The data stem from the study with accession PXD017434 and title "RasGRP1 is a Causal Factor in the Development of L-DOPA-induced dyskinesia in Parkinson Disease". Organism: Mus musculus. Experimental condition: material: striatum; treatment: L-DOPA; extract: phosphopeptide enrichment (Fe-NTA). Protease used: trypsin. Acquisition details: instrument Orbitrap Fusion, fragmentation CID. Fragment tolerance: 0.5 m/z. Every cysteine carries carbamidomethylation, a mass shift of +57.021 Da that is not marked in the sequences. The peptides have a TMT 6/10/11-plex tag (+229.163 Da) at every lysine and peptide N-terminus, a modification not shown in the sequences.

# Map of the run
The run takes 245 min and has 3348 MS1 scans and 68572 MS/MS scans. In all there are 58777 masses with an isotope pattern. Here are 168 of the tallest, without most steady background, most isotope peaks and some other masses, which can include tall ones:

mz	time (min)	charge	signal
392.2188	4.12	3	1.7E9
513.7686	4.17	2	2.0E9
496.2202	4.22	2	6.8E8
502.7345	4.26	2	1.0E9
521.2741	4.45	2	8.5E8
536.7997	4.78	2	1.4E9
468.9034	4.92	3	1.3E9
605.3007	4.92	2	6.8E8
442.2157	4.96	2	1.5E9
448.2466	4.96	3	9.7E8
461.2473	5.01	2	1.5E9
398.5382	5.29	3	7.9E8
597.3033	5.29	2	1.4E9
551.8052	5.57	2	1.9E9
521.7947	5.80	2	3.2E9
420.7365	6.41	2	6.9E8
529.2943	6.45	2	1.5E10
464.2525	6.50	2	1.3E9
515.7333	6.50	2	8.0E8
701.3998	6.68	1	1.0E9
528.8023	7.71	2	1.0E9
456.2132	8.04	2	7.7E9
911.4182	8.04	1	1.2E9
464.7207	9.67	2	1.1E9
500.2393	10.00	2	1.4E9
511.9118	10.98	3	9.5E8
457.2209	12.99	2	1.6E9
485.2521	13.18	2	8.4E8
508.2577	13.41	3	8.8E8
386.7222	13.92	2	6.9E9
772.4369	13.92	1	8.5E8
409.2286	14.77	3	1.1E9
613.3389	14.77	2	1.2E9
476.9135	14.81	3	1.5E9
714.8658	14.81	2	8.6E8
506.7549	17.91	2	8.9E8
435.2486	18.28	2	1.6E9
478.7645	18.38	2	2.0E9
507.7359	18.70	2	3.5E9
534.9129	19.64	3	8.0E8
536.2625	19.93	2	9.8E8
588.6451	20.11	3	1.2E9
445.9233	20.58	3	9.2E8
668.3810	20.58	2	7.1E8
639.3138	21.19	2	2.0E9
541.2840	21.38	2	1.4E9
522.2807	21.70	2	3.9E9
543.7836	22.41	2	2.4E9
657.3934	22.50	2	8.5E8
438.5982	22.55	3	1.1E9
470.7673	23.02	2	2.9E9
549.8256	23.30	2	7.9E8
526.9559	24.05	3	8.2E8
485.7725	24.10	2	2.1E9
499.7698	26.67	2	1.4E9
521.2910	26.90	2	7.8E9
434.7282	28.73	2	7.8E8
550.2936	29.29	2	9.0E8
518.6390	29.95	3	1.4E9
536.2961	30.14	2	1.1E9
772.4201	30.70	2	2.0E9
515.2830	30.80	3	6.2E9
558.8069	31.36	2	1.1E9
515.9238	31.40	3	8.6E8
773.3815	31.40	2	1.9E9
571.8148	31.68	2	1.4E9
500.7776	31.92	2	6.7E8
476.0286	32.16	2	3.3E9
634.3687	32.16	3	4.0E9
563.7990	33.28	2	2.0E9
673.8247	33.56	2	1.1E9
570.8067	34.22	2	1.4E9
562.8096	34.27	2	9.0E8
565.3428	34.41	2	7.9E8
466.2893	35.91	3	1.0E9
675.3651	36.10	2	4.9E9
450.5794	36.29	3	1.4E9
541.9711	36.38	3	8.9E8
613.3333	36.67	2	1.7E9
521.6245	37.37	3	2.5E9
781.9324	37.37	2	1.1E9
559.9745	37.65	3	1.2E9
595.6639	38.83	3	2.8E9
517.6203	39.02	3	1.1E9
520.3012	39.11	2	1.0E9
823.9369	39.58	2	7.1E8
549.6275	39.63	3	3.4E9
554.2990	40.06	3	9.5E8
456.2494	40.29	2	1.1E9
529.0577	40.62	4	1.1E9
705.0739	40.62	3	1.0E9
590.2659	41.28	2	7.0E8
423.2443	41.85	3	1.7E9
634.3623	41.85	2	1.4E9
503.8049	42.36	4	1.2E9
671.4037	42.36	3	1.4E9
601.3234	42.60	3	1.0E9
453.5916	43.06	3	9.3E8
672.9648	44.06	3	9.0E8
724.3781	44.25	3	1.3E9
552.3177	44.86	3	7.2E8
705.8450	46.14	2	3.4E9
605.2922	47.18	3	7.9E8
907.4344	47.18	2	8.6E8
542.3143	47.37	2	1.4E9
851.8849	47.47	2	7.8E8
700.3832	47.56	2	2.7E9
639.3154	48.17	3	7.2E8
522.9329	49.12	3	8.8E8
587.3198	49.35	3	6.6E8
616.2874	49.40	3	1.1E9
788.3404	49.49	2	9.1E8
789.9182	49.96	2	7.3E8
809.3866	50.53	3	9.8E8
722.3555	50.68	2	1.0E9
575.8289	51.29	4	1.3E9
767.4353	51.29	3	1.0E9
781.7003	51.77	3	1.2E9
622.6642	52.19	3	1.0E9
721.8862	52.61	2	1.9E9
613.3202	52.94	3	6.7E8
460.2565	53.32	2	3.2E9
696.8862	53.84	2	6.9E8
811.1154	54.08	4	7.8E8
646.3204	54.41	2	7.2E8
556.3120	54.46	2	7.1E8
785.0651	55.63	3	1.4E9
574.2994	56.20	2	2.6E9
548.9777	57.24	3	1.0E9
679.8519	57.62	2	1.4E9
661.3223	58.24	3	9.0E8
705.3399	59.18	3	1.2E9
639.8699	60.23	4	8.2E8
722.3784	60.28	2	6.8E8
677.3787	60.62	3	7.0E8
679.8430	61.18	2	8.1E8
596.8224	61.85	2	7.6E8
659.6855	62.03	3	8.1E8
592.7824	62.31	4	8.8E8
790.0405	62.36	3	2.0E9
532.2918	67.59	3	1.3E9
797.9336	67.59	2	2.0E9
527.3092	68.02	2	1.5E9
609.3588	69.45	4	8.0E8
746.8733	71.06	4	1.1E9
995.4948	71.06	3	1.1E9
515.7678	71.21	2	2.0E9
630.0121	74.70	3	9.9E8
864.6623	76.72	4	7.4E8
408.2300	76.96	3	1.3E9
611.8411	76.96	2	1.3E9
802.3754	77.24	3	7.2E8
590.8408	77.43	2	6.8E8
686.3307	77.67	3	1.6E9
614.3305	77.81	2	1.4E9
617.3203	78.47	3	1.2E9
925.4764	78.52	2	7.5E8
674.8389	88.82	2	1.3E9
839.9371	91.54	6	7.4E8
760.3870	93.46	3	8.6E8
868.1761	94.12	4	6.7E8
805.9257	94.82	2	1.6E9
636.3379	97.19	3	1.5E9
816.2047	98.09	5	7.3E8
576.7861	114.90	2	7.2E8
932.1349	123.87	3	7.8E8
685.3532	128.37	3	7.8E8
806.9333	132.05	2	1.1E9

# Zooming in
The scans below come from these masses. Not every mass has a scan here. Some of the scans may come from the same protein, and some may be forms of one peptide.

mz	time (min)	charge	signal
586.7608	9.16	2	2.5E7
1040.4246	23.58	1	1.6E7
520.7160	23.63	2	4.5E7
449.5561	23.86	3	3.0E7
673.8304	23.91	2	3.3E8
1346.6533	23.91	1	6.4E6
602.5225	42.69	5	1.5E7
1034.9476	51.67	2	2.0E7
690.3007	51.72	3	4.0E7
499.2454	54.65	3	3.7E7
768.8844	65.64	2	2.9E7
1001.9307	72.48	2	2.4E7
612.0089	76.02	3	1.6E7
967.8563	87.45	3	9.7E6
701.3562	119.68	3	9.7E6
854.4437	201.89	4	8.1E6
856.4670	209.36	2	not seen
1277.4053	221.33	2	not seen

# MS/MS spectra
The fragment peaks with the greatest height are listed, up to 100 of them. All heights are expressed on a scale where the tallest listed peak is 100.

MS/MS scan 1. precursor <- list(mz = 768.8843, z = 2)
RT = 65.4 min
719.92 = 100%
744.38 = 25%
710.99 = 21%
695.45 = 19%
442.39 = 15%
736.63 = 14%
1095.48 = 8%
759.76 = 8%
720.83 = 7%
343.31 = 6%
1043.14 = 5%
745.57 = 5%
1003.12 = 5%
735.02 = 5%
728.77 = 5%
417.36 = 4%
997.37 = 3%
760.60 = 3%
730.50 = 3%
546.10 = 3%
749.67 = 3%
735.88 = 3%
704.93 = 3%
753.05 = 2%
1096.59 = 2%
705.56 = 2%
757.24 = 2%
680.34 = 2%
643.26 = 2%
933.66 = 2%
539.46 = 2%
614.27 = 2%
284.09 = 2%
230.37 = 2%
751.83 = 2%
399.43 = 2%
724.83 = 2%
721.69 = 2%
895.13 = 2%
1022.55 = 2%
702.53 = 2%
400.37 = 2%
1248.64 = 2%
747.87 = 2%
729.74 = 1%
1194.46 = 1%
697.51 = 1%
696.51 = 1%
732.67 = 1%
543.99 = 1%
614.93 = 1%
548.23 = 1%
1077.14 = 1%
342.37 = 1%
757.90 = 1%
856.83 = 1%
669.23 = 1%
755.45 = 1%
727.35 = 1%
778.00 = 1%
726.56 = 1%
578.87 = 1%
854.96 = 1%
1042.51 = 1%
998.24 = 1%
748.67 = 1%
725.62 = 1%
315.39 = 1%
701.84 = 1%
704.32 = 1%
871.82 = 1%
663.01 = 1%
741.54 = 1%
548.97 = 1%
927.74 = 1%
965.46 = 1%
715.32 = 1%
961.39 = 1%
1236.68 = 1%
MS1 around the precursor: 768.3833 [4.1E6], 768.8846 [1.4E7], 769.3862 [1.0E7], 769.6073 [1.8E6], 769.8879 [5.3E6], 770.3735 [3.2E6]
Peptide candidates:
1. IVPSS[Phospho]PTEQGGR 85%
2. IVPS[Phospho]SPTEQGGR 10%
Protein: TP53-binding protein 1 (Tp53bp1, P70399)
Explained peaks, assuming the first: 719.92 parent-H3PO4 2+, 744.38 y7, 695.45 b5-H3PO4, 442.39 b2, 1095.48 y10, 343.31 b1, 745.57 y7 M+1, 417.36 y4, 997.37 y10-H3PO4, 1096.59 y11-H3PO4, 696.51 b5-H3PO4 M+1, 998.24 y10-H3PO4 M+1

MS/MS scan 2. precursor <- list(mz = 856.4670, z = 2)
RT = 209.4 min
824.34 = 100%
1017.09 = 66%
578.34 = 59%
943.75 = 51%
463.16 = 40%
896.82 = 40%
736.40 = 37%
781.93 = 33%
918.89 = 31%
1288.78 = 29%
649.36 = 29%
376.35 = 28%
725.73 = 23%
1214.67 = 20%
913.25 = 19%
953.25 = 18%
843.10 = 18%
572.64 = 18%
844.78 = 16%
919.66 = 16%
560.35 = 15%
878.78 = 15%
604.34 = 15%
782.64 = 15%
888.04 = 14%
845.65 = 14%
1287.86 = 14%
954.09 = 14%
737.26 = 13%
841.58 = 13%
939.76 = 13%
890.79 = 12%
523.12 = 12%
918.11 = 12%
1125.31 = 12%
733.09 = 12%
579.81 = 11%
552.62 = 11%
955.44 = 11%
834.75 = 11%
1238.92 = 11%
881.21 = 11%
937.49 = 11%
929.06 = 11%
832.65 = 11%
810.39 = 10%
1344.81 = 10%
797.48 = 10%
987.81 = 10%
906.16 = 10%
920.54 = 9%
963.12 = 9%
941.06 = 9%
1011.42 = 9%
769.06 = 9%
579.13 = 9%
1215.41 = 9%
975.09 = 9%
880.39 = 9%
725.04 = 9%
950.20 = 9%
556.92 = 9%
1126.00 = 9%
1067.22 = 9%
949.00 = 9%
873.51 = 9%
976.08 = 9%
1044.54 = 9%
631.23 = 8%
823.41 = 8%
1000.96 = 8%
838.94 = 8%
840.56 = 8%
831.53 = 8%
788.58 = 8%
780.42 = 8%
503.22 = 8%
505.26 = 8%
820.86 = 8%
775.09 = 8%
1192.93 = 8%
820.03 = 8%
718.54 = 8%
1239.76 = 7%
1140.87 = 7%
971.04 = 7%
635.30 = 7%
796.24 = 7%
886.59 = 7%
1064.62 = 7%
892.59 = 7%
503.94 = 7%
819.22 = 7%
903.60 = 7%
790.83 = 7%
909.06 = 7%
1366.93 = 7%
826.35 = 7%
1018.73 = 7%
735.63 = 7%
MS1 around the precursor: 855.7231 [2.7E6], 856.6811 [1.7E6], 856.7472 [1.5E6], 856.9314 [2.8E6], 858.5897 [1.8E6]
Peptide candidates: no confident match

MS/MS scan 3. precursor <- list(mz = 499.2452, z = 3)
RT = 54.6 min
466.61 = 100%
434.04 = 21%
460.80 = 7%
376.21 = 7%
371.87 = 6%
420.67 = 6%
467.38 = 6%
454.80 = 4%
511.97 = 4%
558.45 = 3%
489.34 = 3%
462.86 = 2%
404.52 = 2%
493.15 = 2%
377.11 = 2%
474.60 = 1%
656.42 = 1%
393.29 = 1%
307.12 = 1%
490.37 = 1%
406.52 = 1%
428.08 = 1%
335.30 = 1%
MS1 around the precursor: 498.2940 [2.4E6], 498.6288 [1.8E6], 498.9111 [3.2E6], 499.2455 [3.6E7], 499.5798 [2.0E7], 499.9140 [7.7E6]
Peptide candidates: no confident match

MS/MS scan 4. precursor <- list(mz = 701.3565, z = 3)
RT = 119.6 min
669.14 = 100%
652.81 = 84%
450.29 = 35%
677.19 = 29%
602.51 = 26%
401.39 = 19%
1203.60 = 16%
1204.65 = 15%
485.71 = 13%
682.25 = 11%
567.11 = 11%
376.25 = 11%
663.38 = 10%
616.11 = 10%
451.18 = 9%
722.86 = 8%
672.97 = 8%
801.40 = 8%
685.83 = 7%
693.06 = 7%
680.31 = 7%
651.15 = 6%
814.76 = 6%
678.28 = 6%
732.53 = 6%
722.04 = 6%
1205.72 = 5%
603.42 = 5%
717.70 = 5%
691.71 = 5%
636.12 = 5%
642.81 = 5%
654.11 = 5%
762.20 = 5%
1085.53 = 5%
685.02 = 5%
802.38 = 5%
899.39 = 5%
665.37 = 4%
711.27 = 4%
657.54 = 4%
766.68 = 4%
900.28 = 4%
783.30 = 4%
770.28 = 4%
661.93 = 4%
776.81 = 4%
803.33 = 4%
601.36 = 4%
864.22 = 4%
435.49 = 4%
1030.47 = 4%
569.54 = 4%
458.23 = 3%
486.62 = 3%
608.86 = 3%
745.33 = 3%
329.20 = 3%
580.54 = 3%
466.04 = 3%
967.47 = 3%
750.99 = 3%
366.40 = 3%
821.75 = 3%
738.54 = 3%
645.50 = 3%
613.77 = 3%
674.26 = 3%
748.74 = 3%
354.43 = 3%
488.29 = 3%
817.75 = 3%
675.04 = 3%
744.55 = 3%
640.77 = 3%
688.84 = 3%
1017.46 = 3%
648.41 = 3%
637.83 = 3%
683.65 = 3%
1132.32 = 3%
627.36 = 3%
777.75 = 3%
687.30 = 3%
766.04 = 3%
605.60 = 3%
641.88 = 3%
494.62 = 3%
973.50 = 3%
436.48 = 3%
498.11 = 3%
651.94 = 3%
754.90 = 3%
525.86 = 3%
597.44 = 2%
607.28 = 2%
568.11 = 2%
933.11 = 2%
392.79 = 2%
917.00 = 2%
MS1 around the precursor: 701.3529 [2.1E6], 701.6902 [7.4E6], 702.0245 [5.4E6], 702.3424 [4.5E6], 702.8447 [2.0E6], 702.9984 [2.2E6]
Peptide candidates:
1. LHQVYFDAPS[Phospho]CVK 99%
Protein: Synaptophysin (Syp, Q62277)
Explained peaks: 669.14 parent-H3PO4 3+, 450.29 y5 2+, 602.51 b8 2+, 401.39 y5-H3PO4 2+, 1203.60 b8, 1204.65 b8 M+1, 485.71 y6 2+, 567.11 b7 2+, 376.25 y1, 801.40 y5-H3PO4, 1085.53 y7, 899.39 y5

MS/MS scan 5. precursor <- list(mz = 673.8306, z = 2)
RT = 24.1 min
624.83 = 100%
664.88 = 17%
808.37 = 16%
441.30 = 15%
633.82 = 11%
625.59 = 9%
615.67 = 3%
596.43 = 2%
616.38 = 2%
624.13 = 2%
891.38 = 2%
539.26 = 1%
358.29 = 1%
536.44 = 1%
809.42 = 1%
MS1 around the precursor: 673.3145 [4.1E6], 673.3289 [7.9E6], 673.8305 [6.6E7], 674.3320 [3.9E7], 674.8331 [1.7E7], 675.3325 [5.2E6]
Peptide candidates:
1. QT[Phospho]GNTCK 98%
Protein: Synaptophysin (Syp, Q62277)
Explained peaks: 624.83 parent-H3PO4 2+, 664.88 parent-H2O 2+, 808.37 y5, 441.30 b2-H3PO4, 596.43 b3, 891.38 y6-H3PO4, 539.26 b2, 536.44 y2, 809.42 y5 M+1

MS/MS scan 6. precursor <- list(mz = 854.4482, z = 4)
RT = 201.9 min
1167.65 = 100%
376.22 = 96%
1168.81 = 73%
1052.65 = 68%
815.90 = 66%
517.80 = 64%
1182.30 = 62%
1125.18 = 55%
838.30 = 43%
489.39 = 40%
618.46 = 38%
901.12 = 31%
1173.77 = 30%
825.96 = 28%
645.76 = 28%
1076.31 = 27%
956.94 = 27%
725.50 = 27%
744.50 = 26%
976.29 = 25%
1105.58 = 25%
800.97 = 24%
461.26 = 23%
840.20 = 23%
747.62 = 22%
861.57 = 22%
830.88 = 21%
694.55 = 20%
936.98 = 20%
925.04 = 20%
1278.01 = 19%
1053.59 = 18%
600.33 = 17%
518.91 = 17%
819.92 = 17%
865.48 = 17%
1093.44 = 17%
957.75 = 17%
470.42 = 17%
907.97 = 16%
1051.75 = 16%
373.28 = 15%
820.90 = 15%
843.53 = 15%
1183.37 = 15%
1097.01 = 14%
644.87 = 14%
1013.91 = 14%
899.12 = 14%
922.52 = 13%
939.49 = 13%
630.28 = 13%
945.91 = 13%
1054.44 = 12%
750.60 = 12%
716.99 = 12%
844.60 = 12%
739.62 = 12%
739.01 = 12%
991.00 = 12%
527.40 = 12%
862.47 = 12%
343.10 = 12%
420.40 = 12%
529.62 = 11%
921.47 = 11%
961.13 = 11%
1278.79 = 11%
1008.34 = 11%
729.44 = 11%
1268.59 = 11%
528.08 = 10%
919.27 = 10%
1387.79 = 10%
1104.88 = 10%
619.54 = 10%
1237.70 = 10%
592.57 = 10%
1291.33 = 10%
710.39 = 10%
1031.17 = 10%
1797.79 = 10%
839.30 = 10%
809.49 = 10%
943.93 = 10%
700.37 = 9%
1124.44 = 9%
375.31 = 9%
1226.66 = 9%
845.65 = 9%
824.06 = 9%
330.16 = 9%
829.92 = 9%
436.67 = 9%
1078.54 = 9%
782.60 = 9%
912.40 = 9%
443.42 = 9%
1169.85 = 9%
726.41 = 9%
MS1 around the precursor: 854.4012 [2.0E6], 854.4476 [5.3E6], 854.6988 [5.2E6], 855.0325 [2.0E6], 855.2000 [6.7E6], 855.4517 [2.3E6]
Peptide candidates:
1. ADLPVITIDPAS[Phospho]PQSPESVDLVNEELK 70%
2. ADLPVITIDPASPQS[Phospho]PESVDLVNEELK 25%
Protein: Sodium/hydrogen exchanger 1 (Slc9a1, Q61165)
Explained peaks, assuming the first: 1167.65 b9, 376.22 y1, 1168.81 b9 M+1, 1052.65 b8, 815.90 b14-H3PO4 2+, 1182.30 y19 2+, 838.30 b6, 489.39 y2, 618.46 y3, 1076.31 y17 2+, 956.94 y15 2+ or b16 2+, 725.50 b5, 747.62 y4, 861.57 y5, 1278.01 b22 2+, 1053.59 b8 M+1, 907.97 b15 2+ or b16-H3PO4 2+, 843.53 y5-H2O, 899.12 b15-H2O 2+, 939.49 b7, 862.47 y5 M+1, 729.44 y4-H2O, 619.54 y3 M+1, 839.30 b6 M+1, 1124.44 y18 2+, 726.41 b5 M+1

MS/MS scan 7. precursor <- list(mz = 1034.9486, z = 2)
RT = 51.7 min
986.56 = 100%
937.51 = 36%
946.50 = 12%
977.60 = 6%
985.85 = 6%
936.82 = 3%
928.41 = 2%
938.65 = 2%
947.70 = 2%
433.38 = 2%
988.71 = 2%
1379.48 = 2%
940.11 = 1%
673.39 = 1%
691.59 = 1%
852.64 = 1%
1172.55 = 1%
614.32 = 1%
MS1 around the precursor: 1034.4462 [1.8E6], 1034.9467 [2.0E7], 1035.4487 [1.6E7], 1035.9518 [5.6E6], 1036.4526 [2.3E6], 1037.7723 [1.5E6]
Peptide candidates:
1. RVES[Phospho]EES[Phospho]GDEEGK 90%
Protein: Protein phosphatase 1 regulatory subunit 7 (Ppp1r7, Q3UM45)
Explained peaks: 433.38 y2

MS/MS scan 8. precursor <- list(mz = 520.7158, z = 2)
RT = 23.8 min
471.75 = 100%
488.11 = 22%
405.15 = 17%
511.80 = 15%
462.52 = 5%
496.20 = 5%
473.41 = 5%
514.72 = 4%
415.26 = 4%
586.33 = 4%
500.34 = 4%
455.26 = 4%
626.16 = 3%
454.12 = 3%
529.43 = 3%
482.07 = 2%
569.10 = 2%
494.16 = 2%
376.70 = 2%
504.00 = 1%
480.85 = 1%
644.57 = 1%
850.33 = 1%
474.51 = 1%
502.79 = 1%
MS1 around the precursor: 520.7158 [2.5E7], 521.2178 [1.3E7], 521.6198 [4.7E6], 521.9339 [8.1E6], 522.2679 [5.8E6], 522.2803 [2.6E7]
Peptide candidates:
1. GGAGGGPS[Phospho]GD 99%
Protein: Neurogranin (Nrgn, P60761)
Explained peaks: 471.75 parent-H3PO4 2+, 511.80 parent-H2O 2+, 415.26 b3, 586.33 b6, 626.16 y7, 529.43 b5, 569.10 y6, 494.16 y5-H2O, 850.33 b8

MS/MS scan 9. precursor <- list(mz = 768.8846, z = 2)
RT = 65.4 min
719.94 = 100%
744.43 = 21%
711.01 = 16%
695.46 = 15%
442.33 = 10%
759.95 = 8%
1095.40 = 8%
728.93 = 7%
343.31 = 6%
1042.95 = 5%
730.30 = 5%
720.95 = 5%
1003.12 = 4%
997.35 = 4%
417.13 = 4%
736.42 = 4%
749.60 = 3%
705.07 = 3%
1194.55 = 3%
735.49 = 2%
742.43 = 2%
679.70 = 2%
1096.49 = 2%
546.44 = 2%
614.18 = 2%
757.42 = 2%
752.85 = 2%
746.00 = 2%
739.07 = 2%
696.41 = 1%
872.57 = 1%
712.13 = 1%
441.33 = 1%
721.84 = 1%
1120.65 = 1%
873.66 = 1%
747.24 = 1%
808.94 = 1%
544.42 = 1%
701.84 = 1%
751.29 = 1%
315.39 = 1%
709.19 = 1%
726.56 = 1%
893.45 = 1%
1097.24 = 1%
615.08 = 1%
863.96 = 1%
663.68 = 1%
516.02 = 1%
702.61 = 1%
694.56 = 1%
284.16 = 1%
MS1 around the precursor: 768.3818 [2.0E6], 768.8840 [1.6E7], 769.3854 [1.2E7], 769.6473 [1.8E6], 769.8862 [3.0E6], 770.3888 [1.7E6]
The same precursor as scan 1 and at about the same time. Recurring here: scan 1's b1, b2, y4, y7 and y10.
Peptide candidates:
1. IVPSS[Phospho]PTEQGGR 55%
2. IVPS[Phospho]SPTEQGGR 10%
3. other 35%
Protein: TP53-binding protein 1 (Tp53bp1, P70399), if the peptide is right
Explained peaks, assuming the first: 719.94 parent-H3PO4 2+, 744.43 y7, 695.46 b5-H3PO4, 442.33 b2, 759.95 parent-H2O 2+, 1095.40 y10, 343.31 b1, 417.13 y4, 1194.55 y11, 696.41 b5-H3PO4 M+1

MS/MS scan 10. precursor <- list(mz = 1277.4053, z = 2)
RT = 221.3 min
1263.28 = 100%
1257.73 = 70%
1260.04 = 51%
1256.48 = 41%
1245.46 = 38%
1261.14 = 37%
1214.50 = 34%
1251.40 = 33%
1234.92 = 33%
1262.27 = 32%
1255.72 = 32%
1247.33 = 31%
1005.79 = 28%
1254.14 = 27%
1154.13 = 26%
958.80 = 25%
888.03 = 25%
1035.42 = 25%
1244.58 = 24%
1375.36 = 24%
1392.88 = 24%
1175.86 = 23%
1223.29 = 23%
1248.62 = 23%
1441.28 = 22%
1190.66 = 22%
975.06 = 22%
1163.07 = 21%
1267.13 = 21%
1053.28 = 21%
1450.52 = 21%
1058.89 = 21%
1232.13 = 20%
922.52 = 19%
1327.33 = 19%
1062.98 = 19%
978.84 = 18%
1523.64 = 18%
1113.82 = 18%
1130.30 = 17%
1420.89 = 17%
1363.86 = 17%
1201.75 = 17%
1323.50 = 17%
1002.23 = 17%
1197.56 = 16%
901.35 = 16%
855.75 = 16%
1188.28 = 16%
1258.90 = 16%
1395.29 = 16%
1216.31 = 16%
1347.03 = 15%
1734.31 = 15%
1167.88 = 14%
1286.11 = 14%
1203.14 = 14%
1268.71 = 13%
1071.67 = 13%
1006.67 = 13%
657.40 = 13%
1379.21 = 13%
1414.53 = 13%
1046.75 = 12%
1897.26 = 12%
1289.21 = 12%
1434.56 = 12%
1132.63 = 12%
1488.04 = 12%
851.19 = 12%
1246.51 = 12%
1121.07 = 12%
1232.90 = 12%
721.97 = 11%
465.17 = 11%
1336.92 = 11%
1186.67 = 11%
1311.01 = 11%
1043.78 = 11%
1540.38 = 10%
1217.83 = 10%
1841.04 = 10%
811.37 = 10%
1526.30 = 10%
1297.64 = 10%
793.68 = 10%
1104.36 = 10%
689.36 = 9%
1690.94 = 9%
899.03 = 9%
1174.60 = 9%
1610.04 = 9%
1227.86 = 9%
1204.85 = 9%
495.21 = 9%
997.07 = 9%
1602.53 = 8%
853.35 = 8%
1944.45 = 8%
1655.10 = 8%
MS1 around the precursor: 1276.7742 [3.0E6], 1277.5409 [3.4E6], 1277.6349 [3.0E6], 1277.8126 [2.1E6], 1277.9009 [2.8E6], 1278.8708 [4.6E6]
Peptide candidates: unknown

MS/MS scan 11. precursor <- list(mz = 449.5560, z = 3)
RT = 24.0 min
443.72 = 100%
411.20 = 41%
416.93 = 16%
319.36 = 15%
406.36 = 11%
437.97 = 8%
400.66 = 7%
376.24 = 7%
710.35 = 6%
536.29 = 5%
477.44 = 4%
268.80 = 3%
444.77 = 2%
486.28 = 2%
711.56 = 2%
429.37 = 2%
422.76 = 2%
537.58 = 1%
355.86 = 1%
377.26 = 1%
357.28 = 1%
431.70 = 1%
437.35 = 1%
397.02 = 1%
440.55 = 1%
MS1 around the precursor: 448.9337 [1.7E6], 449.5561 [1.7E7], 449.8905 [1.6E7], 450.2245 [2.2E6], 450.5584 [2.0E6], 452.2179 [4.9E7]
Peptide candidates:
1. QT[Phospho]GNTCK 95%
Protein: Synaptophysin (Syp, Q62277)
Explained peaks: 443.72 parent-H2O 3+, 416.93 parent-H3PO4 3+, 319.36 y3 2+, 406.36 b5 2+, 710.35 b4, 536.29 y2, 477.44 b6-H2O 2+, 268.80 y2 2+

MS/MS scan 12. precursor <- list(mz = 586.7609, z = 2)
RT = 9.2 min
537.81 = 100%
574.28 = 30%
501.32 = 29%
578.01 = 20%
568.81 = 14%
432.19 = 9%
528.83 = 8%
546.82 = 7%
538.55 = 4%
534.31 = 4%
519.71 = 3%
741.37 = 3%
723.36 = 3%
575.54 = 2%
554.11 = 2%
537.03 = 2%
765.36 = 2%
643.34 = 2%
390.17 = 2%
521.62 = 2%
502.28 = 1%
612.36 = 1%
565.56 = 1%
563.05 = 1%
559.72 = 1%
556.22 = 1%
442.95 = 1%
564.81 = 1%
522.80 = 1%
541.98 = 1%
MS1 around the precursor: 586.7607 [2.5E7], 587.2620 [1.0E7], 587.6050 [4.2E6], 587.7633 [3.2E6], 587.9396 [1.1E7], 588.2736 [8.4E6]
Peptide candidates:
1. SDS[Phospho]PSSQR 85%
2. other 15%
Protein: Sodium/hydrogen exchanger 1 (Slc9a1, Q61165) (or a close relative)
Explained peaks: 537.81 parent-H3PO4 2+, 574.28 y5, 501.32 b3-H3PO4, 578.01 parent-H2O 2+, 432.19 b2, 741.37 y6, 723.36 y6-H2O, 643.34 y6-H3PO4, 502.28 b3-H3PO4 M+1

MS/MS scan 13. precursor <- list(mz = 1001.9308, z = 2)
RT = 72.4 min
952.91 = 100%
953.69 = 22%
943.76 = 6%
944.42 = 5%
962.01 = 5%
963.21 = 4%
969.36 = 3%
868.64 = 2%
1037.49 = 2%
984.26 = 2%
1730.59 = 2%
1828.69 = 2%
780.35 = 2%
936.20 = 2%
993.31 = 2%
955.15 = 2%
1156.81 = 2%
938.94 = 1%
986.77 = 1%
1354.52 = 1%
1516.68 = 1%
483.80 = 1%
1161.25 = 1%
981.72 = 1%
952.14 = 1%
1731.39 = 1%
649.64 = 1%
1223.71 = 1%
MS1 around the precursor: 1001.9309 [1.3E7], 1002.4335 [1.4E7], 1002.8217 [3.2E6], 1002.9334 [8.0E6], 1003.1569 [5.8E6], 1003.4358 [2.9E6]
Peptide candidates:
1. GAGQQQS[Phospho]QEMMEVDR 90%
Protein: Protein phosphatase 1 regulatory subunit 7 (Ppp1r7, Q3UM45)
Explained peaks: 952.91 parent-H3PO4 2+, 868.64 b7-H3PO4, 1037.49 y8, 1828.69 b14, 780.35 y6, 1354.52 b10, 1516.68 b12-H3PO4

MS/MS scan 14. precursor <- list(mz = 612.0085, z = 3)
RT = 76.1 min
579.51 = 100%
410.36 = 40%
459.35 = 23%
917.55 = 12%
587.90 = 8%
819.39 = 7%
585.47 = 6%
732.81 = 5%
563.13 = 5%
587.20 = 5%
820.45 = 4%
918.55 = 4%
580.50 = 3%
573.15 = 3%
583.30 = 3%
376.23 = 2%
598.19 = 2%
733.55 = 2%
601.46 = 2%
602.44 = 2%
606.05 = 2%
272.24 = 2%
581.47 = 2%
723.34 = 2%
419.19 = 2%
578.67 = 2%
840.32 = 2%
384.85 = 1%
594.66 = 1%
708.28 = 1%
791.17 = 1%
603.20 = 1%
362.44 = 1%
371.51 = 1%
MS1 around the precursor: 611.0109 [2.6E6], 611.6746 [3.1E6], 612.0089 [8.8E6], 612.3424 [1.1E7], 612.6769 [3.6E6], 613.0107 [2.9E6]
Peptide candidates:
1. KYS[Phospho]PPPYSK 90%
Protein: Isoform 4 of Neuronal tyrosine-phosphorylated phosphoinositide-3-kinase adapter 2 (Nyap2, Q8BM65-4) (or a close relative)
Explained peaks: 579.51 parent-H3PO4 3+, 410.36 b3-H3PO4 2+, 459.35 y6 2+ or b3 2+, 917.55 y6 or b3, 819.39 b3-H3PO4, 376.23 y1, 733.55 b2-NH3, 606.05 parent-H2O 3+

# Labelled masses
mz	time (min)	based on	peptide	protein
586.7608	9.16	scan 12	SDS[Phospho]PSSQR	Slc9a1 (or a close relative)
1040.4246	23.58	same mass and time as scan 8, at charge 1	GGAGGGPS[Phospho]GD	Nrgn
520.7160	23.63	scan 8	GGAGGGPS[Phospho]GD	Nrgn
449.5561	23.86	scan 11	QT[Phospho]GNTCK	Syp
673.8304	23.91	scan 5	QT[Phospho]GNTCK	Syp
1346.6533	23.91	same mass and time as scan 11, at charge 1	QT[Phospho]GNTCK	Syp
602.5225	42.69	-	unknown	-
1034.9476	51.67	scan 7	RVES[Phospho]EES[Phospho]GDEEGK	Ppp1r7
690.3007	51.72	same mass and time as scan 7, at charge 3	RVES[Phospho]EES[Phospho]GDEEGK	Ppp1r7
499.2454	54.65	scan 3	unknown	-
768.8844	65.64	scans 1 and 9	IVPSS[Phospho]PTEQGGR (site uncertain)	Tp53bp1
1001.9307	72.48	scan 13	GAGQQQS[Phospho]QEMMEVDR	Ppp1r7
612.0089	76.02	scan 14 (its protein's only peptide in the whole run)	KYS[Phospho]PPPYSK	Nyap2 (or a close relative) (rests on one peptide)
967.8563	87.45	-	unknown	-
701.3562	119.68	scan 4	LHQVYFDAPS[Phospho]CVK	Syp
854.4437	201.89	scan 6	ADLPVITIDPAS[Phospho]PQSPESVDLVNEELK (site uncertain)	Slc9a1
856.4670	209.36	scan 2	unknown	-
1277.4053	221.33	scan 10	unknown	-

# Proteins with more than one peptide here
- Scans 4, 5 and 11: 2 peptides of Synaptophysin (Syp, Q62277). These scans cover residues 77-89 and 186-192 of its 314 residues.
- Scans 6 and 12: 2 peptides of Sodium/hydrogen exchanger 1 (Slc9a1, Q61165). These scans cover residues 716-742 and 788-795 of its 820 residues. 1 of the peptides could also come from a close relative.
- Scans 7 and 13: 2 peptides of Protein phosphatase 1 regulatory subunit 7 (Ppp1r7, Q3UM45). These scans cover residues 6-33 of its 361 residues.